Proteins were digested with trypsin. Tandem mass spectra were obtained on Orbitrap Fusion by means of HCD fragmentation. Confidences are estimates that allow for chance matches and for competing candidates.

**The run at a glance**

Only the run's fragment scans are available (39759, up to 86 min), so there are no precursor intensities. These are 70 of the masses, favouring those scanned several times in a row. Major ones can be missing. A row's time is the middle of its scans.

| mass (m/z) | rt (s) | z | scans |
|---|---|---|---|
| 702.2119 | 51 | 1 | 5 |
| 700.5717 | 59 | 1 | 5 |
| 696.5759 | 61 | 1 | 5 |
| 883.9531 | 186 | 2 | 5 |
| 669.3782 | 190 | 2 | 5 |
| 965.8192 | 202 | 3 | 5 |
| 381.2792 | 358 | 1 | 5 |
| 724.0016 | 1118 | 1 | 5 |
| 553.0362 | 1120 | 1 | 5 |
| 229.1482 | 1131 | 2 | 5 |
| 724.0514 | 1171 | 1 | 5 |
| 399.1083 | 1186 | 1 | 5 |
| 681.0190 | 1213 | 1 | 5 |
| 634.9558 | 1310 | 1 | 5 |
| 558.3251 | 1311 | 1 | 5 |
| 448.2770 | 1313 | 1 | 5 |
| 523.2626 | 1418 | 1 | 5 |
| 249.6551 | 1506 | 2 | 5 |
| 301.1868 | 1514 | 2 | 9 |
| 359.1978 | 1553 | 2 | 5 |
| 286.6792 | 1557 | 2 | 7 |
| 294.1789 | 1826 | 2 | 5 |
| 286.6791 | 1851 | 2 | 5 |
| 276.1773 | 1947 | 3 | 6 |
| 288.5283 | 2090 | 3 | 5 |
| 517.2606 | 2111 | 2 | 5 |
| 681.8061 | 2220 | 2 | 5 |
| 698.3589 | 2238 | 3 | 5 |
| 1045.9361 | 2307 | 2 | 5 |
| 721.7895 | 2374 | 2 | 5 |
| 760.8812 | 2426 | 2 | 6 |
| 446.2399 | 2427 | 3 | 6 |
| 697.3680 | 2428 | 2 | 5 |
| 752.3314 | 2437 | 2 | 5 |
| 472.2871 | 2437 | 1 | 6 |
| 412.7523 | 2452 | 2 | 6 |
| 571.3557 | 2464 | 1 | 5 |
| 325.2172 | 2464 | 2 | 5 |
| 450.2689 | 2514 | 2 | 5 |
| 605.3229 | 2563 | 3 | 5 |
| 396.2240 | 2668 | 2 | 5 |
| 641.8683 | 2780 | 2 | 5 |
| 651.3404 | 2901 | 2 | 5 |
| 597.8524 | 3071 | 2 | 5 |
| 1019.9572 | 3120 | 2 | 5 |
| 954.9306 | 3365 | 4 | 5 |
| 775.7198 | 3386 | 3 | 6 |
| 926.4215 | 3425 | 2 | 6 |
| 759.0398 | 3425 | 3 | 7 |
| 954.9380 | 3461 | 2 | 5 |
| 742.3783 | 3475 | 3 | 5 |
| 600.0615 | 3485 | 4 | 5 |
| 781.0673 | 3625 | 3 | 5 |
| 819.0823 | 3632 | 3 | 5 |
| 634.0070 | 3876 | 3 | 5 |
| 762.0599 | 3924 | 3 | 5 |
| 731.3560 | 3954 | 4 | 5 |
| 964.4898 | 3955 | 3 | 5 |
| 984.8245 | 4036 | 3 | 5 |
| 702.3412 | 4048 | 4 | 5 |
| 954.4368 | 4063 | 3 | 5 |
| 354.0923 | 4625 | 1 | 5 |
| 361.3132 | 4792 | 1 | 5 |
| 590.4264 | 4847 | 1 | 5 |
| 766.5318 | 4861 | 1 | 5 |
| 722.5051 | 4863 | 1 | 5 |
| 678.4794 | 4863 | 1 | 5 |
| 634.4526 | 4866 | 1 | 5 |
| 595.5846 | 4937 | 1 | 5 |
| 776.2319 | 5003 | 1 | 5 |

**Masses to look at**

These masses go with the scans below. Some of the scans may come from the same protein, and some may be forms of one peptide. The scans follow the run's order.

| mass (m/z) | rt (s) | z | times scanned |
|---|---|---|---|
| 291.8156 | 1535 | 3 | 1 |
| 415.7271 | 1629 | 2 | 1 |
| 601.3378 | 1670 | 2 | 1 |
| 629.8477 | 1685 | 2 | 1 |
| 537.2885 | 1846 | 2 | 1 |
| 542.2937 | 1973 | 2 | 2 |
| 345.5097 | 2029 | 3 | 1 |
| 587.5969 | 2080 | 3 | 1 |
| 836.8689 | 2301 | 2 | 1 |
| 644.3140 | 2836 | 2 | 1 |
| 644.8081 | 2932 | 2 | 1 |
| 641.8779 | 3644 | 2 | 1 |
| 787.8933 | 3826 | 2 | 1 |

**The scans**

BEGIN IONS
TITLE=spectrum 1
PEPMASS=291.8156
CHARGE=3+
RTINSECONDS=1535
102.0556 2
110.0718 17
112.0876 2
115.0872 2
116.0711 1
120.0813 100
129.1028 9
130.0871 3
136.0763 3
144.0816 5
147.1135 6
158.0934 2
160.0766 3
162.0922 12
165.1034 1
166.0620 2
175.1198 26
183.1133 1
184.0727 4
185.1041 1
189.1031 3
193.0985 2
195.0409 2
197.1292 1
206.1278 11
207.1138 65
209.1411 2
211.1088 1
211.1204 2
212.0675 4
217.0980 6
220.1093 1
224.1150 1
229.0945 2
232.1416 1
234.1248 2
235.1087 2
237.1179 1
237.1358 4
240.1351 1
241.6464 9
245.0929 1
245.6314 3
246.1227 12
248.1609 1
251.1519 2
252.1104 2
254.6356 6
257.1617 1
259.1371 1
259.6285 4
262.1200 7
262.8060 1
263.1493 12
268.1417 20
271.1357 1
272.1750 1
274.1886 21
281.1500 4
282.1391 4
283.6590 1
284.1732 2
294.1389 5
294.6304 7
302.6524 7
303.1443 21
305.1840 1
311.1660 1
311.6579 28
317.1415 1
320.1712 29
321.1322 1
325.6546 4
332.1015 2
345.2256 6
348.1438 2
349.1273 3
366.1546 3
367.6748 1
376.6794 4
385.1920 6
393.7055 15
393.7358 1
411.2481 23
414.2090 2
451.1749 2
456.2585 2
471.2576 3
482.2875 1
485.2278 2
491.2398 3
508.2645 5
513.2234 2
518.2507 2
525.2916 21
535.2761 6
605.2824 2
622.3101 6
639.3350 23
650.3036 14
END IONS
Peak annotations:
m/z 110.0718: H immonium
m/z 112.0876: R-NH3 immonium
m/z 120.0813: F immonium
m/z 158.0934: y1-NH3
m/z 175.1198: y1
m/z 206.1278: y3^2
m/z 207.1138: a2
m/z 209.1411: internal HV-CO
m/z 217.0980: b2-H2O
m/z 224.1150: internal NH-CO
m/z 229.0945: internal NN
m/z 234.1248: internal FN-CO
m/z 235.1087: b2
m/z 237.1358: internal HV
m/z 252.1104: internal NH
m/z 254.6356: y4-NH3^2
m/z 257.1617: y2-NH3
m/z 262.1200: internal FN
m/z 262.8060: y6^3
m/z 263.1493: y4^2
m/z 274.1886: y2
m/z 311.6579: y5-NH3^2
m/z 320.1712: y5^2
m/z 366.1546: internal NNH
m/z 385.1920: y6-NH3^2
m/z 393.7055: y6^2
m/z 411.2481: y3
m/z 508.2645: y4-NH3
m/z 513.2234: internal FNNH
m/z 525.2916: y4
m/z 622.3101: y5-NH3
m/z 639.3350: y5
Possible peptides:
- SFNNHVR (secure)

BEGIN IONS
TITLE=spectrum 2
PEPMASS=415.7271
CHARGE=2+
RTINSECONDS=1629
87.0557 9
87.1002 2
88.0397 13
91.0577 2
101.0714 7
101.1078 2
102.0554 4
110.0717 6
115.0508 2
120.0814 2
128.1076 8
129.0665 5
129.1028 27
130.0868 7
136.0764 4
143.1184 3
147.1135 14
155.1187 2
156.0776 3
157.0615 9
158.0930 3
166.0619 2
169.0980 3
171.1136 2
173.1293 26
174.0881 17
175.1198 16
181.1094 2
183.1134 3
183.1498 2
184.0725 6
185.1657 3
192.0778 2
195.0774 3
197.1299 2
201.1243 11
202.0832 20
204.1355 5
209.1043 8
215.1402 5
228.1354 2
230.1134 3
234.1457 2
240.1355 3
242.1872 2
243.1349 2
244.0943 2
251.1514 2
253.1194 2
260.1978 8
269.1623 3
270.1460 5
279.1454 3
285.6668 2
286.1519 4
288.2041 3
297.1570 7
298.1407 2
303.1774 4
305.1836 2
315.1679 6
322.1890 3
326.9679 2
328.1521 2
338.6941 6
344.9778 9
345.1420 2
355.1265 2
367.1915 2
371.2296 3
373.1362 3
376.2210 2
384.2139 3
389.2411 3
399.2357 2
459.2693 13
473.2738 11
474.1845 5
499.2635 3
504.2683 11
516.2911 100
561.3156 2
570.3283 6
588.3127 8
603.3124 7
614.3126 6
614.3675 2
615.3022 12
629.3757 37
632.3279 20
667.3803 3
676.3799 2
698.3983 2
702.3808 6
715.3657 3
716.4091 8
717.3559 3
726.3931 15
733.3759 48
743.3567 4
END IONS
Peak annotations:
m/z 87.0557: a1
m/z 101.0714: Q immonium
m/z 158.0930: y1-NH3
m/z 174.0881: a2
m/z 175.1198: y1
m/z 184.0725: b2-H2O
m/z 202.0832: b2
m/z 228.1354: internal IGG
m/z 286.1519: y2-NH3
m/z 297.1570: b3-H2O
m/z 298.1407: b3-NH3
m/z 303.1774: y2
m/z 315.1679: b3
m/z 459.2693: y4
m/z 499.2635: y5-NH3
m/z 516.2911: y5
m/z 629.3757: y6
m/z 698.3983: y7-H2O
m/z 716.4091: y7
Possible peptides:
- NSIGGVQR (secure)
Probable second peptide in the scan: AHLKEPPPAASK, 3+, precursor 415.90. Ions: y1 147.1135, b2 209.1043, y2 234.1457, y3 305.1836, b3 322.1890, y4 376.2210, y5 473.2738, y6 570.3283, y7 667.3803, b6 676.3799

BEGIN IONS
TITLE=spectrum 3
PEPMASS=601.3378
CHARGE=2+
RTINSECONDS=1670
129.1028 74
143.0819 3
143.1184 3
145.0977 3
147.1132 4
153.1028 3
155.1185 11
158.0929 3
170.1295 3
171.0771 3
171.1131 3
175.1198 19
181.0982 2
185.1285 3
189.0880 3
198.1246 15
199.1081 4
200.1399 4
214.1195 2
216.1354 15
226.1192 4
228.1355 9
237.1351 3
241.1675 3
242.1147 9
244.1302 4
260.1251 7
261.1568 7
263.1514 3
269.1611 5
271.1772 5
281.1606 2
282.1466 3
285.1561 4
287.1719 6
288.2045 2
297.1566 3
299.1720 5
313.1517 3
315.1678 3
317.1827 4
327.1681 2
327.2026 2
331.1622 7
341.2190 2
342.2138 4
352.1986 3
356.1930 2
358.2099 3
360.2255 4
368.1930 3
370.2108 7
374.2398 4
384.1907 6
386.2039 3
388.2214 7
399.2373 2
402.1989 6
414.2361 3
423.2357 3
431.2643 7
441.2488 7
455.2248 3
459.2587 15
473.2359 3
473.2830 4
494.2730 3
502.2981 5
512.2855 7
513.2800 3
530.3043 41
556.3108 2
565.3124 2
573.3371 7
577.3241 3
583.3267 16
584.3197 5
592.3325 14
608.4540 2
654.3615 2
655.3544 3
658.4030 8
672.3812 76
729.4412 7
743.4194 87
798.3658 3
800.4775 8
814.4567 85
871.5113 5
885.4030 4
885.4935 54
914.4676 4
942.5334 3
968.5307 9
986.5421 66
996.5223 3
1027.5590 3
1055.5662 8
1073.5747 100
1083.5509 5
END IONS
Peak annotations:
m/z 143.0819: internal AA
m/z 158.0929: y1-NH3
m/z 171.0771: internal ST-H2O
m/z 175.1198: y1
m/z 185.1285: internal AL
m/z 189.0880: internal ST
m/z 198.1246: b2-H2O
m/z 199.1081: b2-NH3
m/z 214.1195: internal AAA
m/z 216.1354: b2
m/z 226.1192: internal TAA-H2O
m/z 242.1147: internal STA-H2O
m/z 244.1302: internal TAA
m/z 260.1251: internal STA
m/z 271.1772: y2-NH3
m/z 285.1561: internal AAAA
m/z 288.2045: y2
m/z 299.1720: b3-H2O
m/z 315.1678: internal TAAA
m/z 317.1827: b3
m/z 331.1622: internal STAA
m/z 342.2138: y3-NH3
m/z 356.1930: b9-H2O^2
m/z 360.2255: a4
m/z 370.2108: b4-H2O
m/z 388.2214: b4
m/z 399.2373: y4-NH3
m/z 431.2643: a5
m/z 441.2488: b5-H2O
m/z 459.2587: b5
m/z 473.2830: y5
m/z 512.2855: b6-H2O
m/z 513.2800: y6-NH3
m/z 530.3043: y6
m/z 583.3267: b7-H2O
m/z 584.3197: y7-NH3
m/z 592.3325: precursor-H2O^2
m/z 654.3615: b8-H2O
m/z 655.3544: y8-NH3
m/z 672.3812: y8
m/z 743.4194: y9
m/z 814.4567: y10
m/z 885.4935: y11
m/z 914.4676: b12
m/z 968.5307: y12-H2O
m/z 986.5421: y12
m/z 1027.5590: b13
m/z 1055.5662: y13-H2O
m/z 1073.5747: y13
Possible peptides:
- KSTAAAAAGGGALR (secure)

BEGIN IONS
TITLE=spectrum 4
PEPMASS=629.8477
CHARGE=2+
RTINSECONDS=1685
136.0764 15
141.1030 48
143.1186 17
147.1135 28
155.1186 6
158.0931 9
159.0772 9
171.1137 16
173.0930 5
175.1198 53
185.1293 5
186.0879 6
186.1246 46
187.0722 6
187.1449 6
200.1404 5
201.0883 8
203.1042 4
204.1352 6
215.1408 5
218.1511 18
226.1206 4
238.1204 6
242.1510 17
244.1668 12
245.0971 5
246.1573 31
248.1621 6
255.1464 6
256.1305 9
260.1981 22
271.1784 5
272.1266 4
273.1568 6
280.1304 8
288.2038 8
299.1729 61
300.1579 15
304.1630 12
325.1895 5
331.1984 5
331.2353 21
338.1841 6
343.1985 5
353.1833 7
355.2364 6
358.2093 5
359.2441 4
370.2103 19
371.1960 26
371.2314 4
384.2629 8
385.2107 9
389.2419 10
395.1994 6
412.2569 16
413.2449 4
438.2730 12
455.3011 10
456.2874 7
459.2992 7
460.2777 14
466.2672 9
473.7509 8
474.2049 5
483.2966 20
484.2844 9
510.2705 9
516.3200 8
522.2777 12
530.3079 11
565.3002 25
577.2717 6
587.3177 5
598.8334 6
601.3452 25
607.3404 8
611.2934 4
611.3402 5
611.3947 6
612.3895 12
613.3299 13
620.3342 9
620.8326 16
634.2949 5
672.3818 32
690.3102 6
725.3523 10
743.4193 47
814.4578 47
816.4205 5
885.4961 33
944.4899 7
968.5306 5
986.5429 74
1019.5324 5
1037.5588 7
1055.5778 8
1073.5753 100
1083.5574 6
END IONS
Compared with scan 3, this peptide measures about 57.02 Da heavier. The peaks in common include scan 3's y2, y6, y8, y9, y10, y11, y12 and y13. Moved by the same mass: scan 3's b2 to 273.1568.
Peak annotations:
m/z 158.0931: y1-NH3
m/z 175.1198: y1
m/z 186.0879: internal AGG
m/z 186.1246: b1
m/z 242.1510: internal GAL
m/z 255.1464: b2-H2O
m/z 256.1305: b2-NH3
m/z 271.1784: y2-NH3
m/z 273.1568: b2
m/z 288.2038: y2
m/z 299.1729: internal GGAL
m/z 359.2441: y3
m/z 530.3079: y6
m/z 587.3177: b6
m/z 601.3452: y7
m/z 672.3818: y8
m/z 743.4193: y9
m/z 814.4578: y10
m/z 885.4961: y11
m/z 968.5306: y12-H2O
m/z 986.5429: y12
m/z 1073.5753: y13
Possible peptides:
- [+57.0215]-KSTAAAAAGGGALR (favoured)
- K[+57.0215]STAAAAAGGGALR (outside chance)
Positional isomers that this scan does not fully resolve.

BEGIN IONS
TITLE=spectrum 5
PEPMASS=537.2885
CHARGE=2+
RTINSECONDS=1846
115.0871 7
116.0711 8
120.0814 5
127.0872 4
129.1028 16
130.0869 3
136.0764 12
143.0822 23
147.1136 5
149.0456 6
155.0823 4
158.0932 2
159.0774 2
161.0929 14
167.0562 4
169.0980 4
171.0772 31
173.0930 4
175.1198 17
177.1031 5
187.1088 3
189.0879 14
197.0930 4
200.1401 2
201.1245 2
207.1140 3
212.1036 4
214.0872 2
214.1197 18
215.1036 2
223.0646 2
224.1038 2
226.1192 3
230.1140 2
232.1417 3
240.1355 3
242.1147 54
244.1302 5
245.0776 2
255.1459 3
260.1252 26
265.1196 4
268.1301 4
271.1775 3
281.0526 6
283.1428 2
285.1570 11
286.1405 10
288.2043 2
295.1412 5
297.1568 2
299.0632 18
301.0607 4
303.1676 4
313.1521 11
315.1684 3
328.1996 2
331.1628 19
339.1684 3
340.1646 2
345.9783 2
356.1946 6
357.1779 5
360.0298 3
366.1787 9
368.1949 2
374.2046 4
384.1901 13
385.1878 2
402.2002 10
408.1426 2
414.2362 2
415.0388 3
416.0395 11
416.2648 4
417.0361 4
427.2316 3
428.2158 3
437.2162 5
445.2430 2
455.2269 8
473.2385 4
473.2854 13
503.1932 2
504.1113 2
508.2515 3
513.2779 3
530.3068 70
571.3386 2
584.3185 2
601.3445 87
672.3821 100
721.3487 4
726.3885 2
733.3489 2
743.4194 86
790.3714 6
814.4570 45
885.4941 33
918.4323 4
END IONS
Against scan 3, this peptide measures about 128.10 Da lighter. Recurring here: scan 3's y1, y2, y5, y6, y8, y9, y10 and y11. Moved by the same mass: scan 3's b3 to 189.0879 (b2 here), b4 to 260.1252 (b3 here), b5 to 331.1628 (b4 here).
Peak annotations:
m/z 115.0871: internal AA-CO
m/z 143.0822: internal AA
m/z 155.0823: internal TA-H2O
m/z 158.0932: y1-NH3
m/z 161.0929: a2
m/z 171.0772: b2-H2O
m/z 173.0930: internal TA
m/z 175.1198: y1
m/z 189.0879: b2
m/z 214.1197: internal AAA
m/z 226.1192: internal TAA-H2O
m/z 242.1147: b3-H2O
m/z 244.1302: internal TAA
m/z 260.1252: b3
m/z 271.1775: y2-NH3
m/z 285.1570: internal AAAA
m/z 288.2043: y2
m/z 303.1676: a4
m/z 313.1521: b4-H2O
m/z 315.1684: internal TAAA
m/z 331.1628: b4
m/z 374.2046: a5
m/z 384.1901: b5-H2O
m/z 402.2002: b5
m/z 416.2648: y4
m/z 445.2430: a6
m/z 455.2269: b6-H2O
m/z 473.2385: b6
m/z 473.2854: y5
m/z 513.2779: y6-NH3
m/z 530.3068: y6
m/z 584.3185: y7-NH3
m/z 601.3445: y7
m/z 672.3821: y8
m/z 726.3885: y9-NH3
m/z 743.4194: y9
m/z 814.4570: y10
m/z 885.4941: y11
Possible peptides:
- STAAAAAGGGALR (secure)

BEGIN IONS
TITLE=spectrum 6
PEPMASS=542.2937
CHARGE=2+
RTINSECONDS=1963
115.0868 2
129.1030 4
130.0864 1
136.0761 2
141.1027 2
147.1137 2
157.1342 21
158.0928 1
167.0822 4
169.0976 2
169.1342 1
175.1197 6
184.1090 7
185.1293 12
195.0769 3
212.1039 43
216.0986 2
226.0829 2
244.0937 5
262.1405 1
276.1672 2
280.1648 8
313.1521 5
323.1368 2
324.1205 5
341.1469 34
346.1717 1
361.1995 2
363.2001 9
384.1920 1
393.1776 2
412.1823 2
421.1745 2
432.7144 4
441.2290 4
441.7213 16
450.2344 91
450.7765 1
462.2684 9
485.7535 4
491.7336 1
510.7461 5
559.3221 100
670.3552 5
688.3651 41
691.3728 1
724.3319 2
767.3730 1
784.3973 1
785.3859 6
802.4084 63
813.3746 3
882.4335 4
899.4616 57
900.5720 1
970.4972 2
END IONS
Peak annotations:
m/z 141.1027: internal AP-CO
m/z 157.1342: a2
m/z 158.0928: y1-NH3
m/z 169.0976: internal AP
m/z 175.1197: y1
m/z 184.1090: internal PN-CO
m/z 185.1293: b2
m/z 212.1039: internal PN
m/z 216.0986: internal NE-CO
m/z 226.0829: internal NE-H2O
m/z 244.0937: internal NE
m/z 276.1672: y2
m/z 280.1648: y5^2
m/z 323.1368: internal PNE-H2O
m/z 341.1469: internal PNE
m/z 346.1717: y3-NH3
m/z 363.2001: y3
m/z 412.1823: internal APNE
m/z 441.2290: y8-H2O^2
m/z 441.7213: y8-NH3^2
m/z 450.2344: y8^2
m/z 462.2684: y4
m/z 485.7535: y9^2
m/z 559.3221: y5
m/z 670.3552: y6-H2O
m/z 688.3651: y6
m/z 784.3973: y7-H2O
m/z 785.3859: y7-NH3
m/z 802.4084: y7
m/z 882.4335: y8-NH3
m/z 899.4616: y8
m/z 970.4972: y9
Possible peptides:
- LAPNEPVSTR (secure)

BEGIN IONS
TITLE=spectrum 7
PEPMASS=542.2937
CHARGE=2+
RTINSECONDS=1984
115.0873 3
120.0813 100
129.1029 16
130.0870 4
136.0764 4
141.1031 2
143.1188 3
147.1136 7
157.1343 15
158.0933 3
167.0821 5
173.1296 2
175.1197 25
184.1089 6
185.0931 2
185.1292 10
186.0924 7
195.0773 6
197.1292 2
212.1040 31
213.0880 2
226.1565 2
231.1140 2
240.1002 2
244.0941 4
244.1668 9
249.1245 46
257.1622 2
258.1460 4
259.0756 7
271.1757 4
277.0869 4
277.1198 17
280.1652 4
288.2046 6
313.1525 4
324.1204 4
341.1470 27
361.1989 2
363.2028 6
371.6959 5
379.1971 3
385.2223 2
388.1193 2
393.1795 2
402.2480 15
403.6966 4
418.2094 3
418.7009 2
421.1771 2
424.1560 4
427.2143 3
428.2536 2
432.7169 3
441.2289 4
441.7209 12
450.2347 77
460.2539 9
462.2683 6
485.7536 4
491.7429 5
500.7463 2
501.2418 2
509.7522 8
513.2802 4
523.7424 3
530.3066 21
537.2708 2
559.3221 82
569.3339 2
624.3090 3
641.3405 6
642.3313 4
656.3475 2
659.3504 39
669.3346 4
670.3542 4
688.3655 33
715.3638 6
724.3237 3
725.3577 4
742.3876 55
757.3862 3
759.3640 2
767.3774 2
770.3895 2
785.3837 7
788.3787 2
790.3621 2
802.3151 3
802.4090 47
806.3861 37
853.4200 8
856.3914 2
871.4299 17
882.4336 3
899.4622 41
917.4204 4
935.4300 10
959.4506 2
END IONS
Same precursor as scan 6 and at about the same time. Shared peaks include scan 6's y4, y5, y5^2, y6, y7, y8, y8^2 and y9^2.
Peak annotations:
m/z 157.1343: a2
m/z 158.0933: y1-NH3
m/z 175.1197: y1
m/z 185.1292: b2
m/z 280.1652: y5^2
m/z 341.1470: internal PNE
m/z 363.2028: y3
m/z 379.1971: b4-NH3
m/z 441.2289: y8-H2O^2
m/z 441.7209: y8-NH3^2
m/z 450.2347: y8^2
m/z 462.2683: y4
m/z 485.7536: y9^2
m/z 537.2708: internal PNEPV
m/z 559.3221: y5
m/z 670.3542: y6-H2O
m/z 688.3655: y6
m/z 785.3837: y7-NH3
m/z 802.4090: y7
m/z 882.4336: y8-NH3
m/z 899.4622: y8
Possible peptides:
- LAPNEPVSTR (secure)
Probable second peptide in the scan: FEM[+15.9949]EQNLR, 2+, precursor 541.75. Ions: b2 277.1198, y2 288.2046, y3 402.2480, b3 424.1560, y4 530.3066, y5 659.3504, y6 806.3861, y7 935.4300

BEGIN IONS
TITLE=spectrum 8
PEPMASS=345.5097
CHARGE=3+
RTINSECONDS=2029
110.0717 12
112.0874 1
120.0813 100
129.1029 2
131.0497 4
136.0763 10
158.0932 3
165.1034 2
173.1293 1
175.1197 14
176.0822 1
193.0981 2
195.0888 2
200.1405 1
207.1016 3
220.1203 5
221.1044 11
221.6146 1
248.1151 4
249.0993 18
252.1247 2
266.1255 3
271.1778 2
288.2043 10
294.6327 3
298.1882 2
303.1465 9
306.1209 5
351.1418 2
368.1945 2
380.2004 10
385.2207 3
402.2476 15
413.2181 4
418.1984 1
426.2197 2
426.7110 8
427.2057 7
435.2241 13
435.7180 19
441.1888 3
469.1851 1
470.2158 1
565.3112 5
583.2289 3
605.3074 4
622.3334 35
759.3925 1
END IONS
Peak annotations:
m/z 110.0717: H immonium
m/z 112.0874: R-NH3 immonium
m/z 120.0813: F immonium
m/z 136.0763: Y immonium
m/z 158.0932: y1-NH3
m/z 175.1197: y1
m/z 195.0888: internal HG
m/z 207.1016: b3^2
m/z 266.1255: internal QH
m/z 271.1778: y2-NH3
m/z 288.2043: y2
m/z 380.2004: y6^2
m/z 385.2207: y3-NH3
m/z 402.2476: y3
m/z 435.7180: y7-NH3^2
m/z 470.2158: b4
m/z 565.3112: y4
m/z 605.3074: y5-NH3
m/z 622.3334: y5
m/z 759.3925: y6
Possible peptides:
- FQHGYNLR (secure)

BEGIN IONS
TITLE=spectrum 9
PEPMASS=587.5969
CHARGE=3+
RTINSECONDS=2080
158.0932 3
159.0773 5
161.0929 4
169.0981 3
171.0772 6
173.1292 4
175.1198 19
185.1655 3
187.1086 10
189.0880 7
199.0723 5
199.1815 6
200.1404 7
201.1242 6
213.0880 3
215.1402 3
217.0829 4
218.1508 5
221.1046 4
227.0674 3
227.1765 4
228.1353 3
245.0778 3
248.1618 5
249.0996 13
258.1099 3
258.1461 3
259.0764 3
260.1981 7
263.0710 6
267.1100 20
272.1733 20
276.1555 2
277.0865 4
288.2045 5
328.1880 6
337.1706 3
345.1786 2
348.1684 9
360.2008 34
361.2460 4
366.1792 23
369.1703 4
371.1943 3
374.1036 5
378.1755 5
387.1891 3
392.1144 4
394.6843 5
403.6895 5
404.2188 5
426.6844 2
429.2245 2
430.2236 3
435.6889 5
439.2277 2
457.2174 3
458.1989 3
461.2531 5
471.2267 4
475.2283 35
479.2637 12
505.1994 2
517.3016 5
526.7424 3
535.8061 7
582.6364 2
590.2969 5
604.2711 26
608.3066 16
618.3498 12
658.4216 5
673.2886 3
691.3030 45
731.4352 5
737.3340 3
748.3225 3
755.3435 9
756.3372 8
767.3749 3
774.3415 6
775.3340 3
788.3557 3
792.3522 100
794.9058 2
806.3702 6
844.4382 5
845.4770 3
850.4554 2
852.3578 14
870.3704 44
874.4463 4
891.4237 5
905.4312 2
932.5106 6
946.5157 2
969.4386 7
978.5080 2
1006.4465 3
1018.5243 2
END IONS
Peak annotations:
m/z 158.0932: y1-NH3
m/z 161.0929: internal TS-CO
m/z 171.0772: internal TS-H2O
m/z 173.1292: internal VT-CO
m/z 175.1198: y1
m/z 189.0880: internal TS
m/z 199.0723: internal SE-H2O
m/z 201.1242: internal VT
m/z 217.0829: internal SE
m/z 227.0674: internal EN[+0.9840]-H2O
m/z 245.0778: internal EN[+0.9840]
m/z 249.0996: b2-H2O
m/z 259.0764: internal EM[+15.9949]-H2O
m/z 263.0710: internal M[+15.9949]D
m/z 267.1100: b2
m/z 277.0865: internal EM[+15.9949]
m/z 348.1684: b3-H2O
m/z 360.2008: y3
m/z 366.1792: b3
m/z 369.1703: b6-H2O^2
m/z 374.1036: internal EM[+15.9949]D-H2O
m/z 378.1755: b6^2
m/z 392.1144: internal EM[+15.9949]D
m/z 426.6844: b7-H2O^2
m/z 435.6889: b7^2
m/z 457.2174: y4-H2O
m/z 458.1989: y4-NH3
m/z 461.2531: b4-H2O
m/z 475.2283: y4
m/z 479.2637: b4
m/z 505.1994: internal IEM[+15.9949]D
m/z 526.7424: b9-H2O^2
m/z 590.2969: b5-H2O
m/z 604.2711: y5
m/z 608.3066: b5
m/z 673.2886: y6-H2O
m/z 691.3030: y6
m/z 737.3340: b6-H2O
m/z 755.3435: b6
m/z 774.3415: y7-H2O
m/z 792.3522: y7
m/z 806.3702: b7-CH4SO
m/z 852.3578: b7-H2O
m/z 870.3704: b7
m/z 891.4237: y8
m/z 969.4386: b8
m/z 1006.4465: y9
Possible peptides:
- EHVIEM[+15.9949]DVTSEN[+0.9840]GQR (secure)

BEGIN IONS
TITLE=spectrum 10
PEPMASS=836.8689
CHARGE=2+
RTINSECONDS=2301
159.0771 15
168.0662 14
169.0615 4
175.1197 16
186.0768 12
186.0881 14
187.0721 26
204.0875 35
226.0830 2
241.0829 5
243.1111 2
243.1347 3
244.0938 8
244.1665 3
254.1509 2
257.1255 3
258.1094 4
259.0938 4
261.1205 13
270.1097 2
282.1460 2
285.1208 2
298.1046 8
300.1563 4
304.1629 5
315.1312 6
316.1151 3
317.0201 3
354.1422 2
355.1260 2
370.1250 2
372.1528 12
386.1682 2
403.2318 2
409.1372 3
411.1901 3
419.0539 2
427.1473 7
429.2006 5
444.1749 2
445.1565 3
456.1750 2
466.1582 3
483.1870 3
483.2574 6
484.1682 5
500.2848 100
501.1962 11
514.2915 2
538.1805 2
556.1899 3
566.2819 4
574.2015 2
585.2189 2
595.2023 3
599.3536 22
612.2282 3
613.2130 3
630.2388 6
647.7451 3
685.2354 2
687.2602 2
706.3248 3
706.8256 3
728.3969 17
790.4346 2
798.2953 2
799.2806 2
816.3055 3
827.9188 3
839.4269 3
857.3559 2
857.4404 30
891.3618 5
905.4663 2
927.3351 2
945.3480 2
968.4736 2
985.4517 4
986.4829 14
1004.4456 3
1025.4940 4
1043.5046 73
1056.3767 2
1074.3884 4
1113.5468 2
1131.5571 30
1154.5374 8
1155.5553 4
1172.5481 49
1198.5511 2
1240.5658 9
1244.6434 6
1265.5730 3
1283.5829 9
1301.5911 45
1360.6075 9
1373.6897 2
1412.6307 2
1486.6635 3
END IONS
Peak annotations:
m/z 159.0771: a2
m/z 169.0615: b2-H2O
m/z 175.1197: y1
m/z 186.0881: internal GQ
m/z 187.0721: b2
m/z 226.0830: b3-H2O
m/z 241.0829: internal EE-H2O
m/z 244.0938: b3
m/z 257.1255: internal AGQ
m/z 258.1094: internal QE
m/z 259.0938: internal EE
m/z 298.1046: internal EEG-H2O
m/z 304.1629: y2
m/z 315.1312: internal GQE
m/z 316.1151: internal EEG
m/z 354.1422: b4-H2O
m/z 355.1260: b4-NH3
m/z 372.1528: b4
m/z 386.1682: internal AGQE
m/z 403.2318: y3
m/z 444.1749: internal GQEE
m/z 445.1565: internal EEGE
m/z 483.1870: b5-H2O
m/z 483.2574: y4-NH3
m/z 484.1682: b5-NH3
m/z 500.2848: y4
m/z 501.1962: b5
m/z 599.3536: y5
m/z 612.2282: b6-H2O
m/z 613.2130: b6-NH3
m/z 630.2388: b6
m/z 687.2602: b7
m/z 706.3248: y12-H2O^2
m/z 706.8256: y12-H2O^2 M+1
m/z 728.3969: y6
m/z 798.2953: b8-H2O
m/z 799.2806: b8-NH3
m/z 816.3055: b8
m/z 839.4269: y7-H2O
m/z 857.4404: y7
m/z 927.3351: b9-H2O
m/z 945.3480: b9
m/z 968.4736: y8-H2O
m/z 986.4829: y8
m/z 1025.4940: y9-H2O
m/z 1043.5046: y9
m/z 1056.3767: b10-H2O
m/z 1074.3884: b10
m/z 1154.5374: y10-H2O
m/z 1172.5481: y10
m/z 1283.5829: y11-H2O
m/z 1301.5911: y11
m/z 1412.6307: y12-NH3
m/z 1486.6635: y13
Possible peptides:
- DAGQEEGEEEVPVER (secure)

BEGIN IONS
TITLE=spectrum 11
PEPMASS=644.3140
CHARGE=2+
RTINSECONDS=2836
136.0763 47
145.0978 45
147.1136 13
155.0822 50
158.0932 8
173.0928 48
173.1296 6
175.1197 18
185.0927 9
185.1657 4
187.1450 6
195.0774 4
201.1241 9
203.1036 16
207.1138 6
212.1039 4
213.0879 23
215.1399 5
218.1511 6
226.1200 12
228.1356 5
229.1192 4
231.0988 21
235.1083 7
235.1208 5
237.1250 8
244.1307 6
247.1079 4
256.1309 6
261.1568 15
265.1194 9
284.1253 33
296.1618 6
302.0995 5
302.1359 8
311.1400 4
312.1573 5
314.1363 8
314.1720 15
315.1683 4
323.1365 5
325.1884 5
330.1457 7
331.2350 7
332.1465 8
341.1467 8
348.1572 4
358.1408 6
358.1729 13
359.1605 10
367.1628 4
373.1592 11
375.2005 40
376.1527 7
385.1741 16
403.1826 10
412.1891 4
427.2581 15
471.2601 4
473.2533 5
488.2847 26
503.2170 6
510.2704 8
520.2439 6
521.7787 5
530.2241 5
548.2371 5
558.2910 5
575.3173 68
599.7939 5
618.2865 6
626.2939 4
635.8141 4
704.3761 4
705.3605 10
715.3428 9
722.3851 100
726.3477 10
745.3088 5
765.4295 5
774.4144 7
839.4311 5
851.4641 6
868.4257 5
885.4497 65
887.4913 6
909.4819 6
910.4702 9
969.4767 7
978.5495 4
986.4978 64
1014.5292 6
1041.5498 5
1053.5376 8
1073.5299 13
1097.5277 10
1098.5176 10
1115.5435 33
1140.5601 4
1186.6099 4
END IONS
Peak annotations:
m/z 136.0763: Y immonium
m/z 145.0978: a2
m/z 147.1136: y1
m/z 155.0822: b2-H2O
m/z 173.0928: b2
m/z 173.1296: internal SL-CO
m/z 201.1241: internal SL
m/z 203.1036: internal TE-CO
m/z 207.1138: internal FS-CO
m/z 213.0879: internal TE-H2O
m/z 228.1356: internal LN
m/z 231.0988: internal TE
m/z 235.1083: internal FS
m/z 237.1250: internal TY-CO
m/z 244.1307: y2-NH3
m/z 247.1079: internal TY-H2O
m/z 261.1568: y2
m/z 265.1194: internal TY
m/z 284.1253: b3-H2O
m/z 302.1359: b3
m/z 311.1400: internal YF
m/z 314.1363: internal TET-H2O
m/z 315.1683: internal SLN
m/z 332.1465: internal TET
m/z 358.1729: y3-NH3
m/z 375.2005: y3
m/z 385.1741: b4-H2O
m/z 403.1826: b4
m/z 412.1891: internal TYF
m/z 471.2601: y4-NH3
m/z 488.2847: y4
m/z 548.2371: b5-H2O
m/z 558.2910: y5-NH3
m/z 575.3173: y5
m/z 599.7939: y10-H2O^2
m/z 704.3761: y6-H2O
m/z 705.3605: y6-NH3
m/z 722.3851: y6
m/z 868.4257: y7-NH3
m/z 885.4497: y7
m/z 969.4767: y8-NH3
m/z 986.4978: y8
m/z 1097.5277: y9-H2O
m/z 1098.5176: y9-NH3
m/z 1115.5435: y9
Possible peptides:
- ATETYFSLNNK (secure)

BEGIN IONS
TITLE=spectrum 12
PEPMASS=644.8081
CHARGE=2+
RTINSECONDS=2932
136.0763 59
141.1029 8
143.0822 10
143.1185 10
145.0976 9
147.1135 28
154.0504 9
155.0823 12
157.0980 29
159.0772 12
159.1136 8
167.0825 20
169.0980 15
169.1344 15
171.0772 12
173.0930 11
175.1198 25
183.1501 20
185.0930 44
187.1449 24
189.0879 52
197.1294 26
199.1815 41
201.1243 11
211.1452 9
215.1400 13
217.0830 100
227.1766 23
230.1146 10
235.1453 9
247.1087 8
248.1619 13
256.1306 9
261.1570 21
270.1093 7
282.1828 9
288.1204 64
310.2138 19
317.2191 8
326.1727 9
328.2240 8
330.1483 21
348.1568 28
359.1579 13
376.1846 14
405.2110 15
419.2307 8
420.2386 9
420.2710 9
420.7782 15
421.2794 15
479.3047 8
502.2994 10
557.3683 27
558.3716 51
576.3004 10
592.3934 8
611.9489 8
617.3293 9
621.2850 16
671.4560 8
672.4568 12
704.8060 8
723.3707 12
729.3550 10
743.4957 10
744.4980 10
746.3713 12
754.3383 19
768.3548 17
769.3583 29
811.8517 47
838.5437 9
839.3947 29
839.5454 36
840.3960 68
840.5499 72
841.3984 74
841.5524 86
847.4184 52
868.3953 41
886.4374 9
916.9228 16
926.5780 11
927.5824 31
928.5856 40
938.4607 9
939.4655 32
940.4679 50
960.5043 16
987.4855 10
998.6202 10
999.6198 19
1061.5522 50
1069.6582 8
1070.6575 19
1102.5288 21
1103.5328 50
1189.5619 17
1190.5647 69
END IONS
Against scan 11, this peptide measures about 0.99 Da heavier. Shared peaks include that scan's b2, y1 and y2. Shifted by that mass: that scan's y3 to 376.1846, y5 to 576.3004, y6 to 723.3707, y7 to 886.4374, y8 to 987.4855.
Peak annotations:
m/z 136.0763: Y immonium
m/z 145.0976: a2
m/z 147.1135: y1
m/z 155.0823: b2-H2O
m/z 173.0930: b2
m/z 261.1570: y2
m/z 359.1579: y3-NH3
m/z 376.1846: y3
m/z 576.3004: y5
m/z 723.3707: y6
m/z 886.4374: y7
m/z 987.4855: y8
Possible peptides:
- ATETYFSLN[+0.9840]NK (favoured)
- ATETYFSLNN[+0.9840]K (outside chance)
Positional isomers that this scan does not fully resolve.

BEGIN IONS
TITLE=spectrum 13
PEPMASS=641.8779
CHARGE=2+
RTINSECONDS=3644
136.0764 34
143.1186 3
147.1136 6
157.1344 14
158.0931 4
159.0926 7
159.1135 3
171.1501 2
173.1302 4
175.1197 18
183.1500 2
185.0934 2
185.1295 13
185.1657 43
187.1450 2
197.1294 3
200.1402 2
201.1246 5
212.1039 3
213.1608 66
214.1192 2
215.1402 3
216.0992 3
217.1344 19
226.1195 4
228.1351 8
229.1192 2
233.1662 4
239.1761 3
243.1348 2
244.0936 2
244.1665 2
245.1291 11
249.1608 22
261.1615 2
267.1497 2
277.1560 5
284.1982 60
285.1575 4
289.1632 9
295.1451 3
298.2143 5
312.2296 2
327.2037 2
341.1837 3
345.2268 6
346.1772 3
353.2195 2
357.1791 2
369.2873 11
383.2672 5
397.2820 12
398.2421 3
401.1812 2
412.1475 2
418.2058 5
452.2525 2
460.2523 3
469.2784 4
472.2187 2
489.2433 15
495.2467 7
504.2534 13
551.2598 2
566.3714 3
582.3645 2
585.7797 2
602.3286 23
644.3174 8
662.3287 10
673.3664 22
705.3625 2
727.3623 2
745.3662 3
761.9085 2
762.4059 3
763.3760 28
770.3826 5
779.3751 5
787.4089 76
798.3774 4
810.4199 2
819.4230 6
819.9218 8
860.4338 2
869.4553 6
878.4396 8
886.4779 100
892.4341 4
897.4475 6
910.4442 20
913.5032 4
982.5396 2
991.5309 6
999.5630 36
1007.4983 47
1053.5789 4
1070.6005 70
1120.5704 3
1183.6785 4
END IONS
Peak annotations:
m/z 157.1344: internal LA-CO
m/z 158.0931: y1-NH3
m/z 175.1197: y1
m/z 185.1295: internal LA
m/z 185.1657: a2
m/z 213.1608: b2
m/z 214.1192: internal VN
m/z 216.0992: internal EN-CO
m/z 244.0936: internal EN
m/z 284.1982: b3
m/z 285.1575: internal VNA
m/z 289.1632: y2
m/z 298.2143: internal LAI
m/z 327.2037: internal IVN
m/z 369.2873: a4
m/z 397.2820: b4
m/z 398.2421: internal AIVN
m/z 401.1812: y3-NH3
m/z 418.2058: y3
m/z 472.2187: y4-NH3
m/z 489.2433: y4
m/z 602.3286: y5
m/z 673.3664: y6
m/z 770.3826: y7-NH3
m/z 787.4089: y7
m/z 869.4553: y8-NH3
m/z 886.4779: y8
m/z 982.5396: y9-NH3
m/z 999.5630: y9
m/z 1053.5789: y10-NH3
m/z 1070.6005: y10
m/z 1183.6785: y11
Possible peptides:
- VLAIVNALAENR (secure)

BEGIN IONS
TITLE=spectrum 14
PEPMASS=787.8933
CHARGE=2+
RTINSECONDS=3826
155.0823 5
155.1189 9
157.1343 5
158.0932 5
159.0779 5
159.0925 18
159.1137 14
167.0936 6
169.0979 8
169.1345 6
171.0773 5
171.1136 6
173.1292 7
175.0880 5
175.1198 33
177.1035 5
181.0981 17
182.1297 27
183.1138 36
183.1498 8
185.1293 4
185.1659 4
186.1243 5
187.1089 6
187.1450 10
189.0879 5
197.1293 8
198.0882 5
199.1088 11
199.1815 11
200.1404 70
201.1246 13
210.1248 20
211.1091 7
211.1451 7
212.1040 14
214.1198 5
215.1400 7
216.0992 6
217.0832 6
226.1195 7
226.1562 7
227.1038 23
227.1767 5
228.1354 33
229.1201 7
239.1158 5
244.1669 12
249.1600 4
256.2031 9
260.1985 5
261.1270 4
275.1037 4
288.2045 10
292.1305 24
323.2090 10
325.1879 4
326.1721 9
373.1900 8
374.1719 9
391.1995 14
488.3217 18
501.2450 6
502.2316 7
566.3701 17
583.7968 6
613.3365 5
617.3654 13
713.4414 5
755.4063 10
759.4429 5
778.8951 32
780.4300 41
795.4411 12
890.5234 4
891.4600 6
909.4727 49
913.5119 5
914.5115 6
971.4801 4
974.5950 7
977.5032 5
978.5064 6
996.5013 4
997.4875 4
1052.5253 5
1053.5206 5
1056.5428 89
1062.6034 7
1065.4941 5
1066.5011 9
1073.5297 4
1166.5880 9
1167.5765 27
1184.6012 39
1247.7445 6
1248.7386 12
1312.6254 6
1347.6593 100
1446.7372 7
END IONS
Peak annotations:
m/z 158.0932: y1-NH3
m/z 173.1292: internal SL-CO
m/z 175.1198: y1
m/z 183.1138: internal SL-H2O
m/z 189.0879: internal ES-CO
m/z 199.1815: internal LL-CO
m/z 200.1404: a2
m/z 201.1246: internal SL
m/z 210.1248: b2-H2O
m/z 211.1091: b2-NH3
m/z 217.0832: internal ES
m/z 227.1767: internal LL
m/z 228.1354: b2
m/z 288.2045: y2
m/z 292.1305: internal YQ
m/z 373.1900: b3-H2O
m/z 374.1719: b3-NH3
m/z 391.1995: b3
m/z 488.3217: y4
m/z 501.2450: b4-H2O
m/z 502.2316: b4-NH3
m/z 583.7968: y9-H2O^2
m/z 617.3654: y5
m/z 778.8951: precursor-H2O^2
m/z 780.4300: y6
m/z 891.4600: y7-H2O
m/z 909.4727: y7
m/z 1056.5428: y8
m/z 1166.5880: y9-H2O
m/z 1167.5765: y9-NH3
m/z 1184.6012: y9
m/z 1347.6593: y10
m/z 1446.7372: y11
Possible peptides:
- QVYQFEYESLLR (secure)

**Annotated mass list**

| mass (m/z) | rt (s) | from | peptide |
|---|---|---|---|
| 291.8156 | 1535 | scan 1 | SFNNHVR |
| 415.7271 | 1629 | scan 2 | NSIGGVQR |
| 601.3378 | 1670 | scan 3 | KSTAAAAAGGGALR |
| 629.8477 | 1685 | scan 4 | [+57.0215]-KSTAAAAAGGGALR (site uncertain) |
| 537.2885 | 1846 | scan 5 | STAAAAAGGGALR |
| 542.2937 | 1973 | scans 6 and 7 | LAPNEPVSTR |
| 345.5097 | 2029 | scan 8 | FQHGYNLR |
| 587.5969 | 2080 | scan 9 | EHVIEM[+15.9949]DVTSEN[+0.9840]GQR |
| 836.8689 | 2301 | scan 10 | DAGQEEGEEEVPVER |
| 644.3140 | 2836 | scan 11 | ATETYFSLNNK |
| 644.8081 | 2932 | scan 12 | ATETYFSLN[+0.9840]NK (site uncertain) |
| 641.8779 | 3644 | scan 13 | VLAIVNALAENR |
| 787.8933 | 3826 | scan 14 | QVYQFEYESLLR |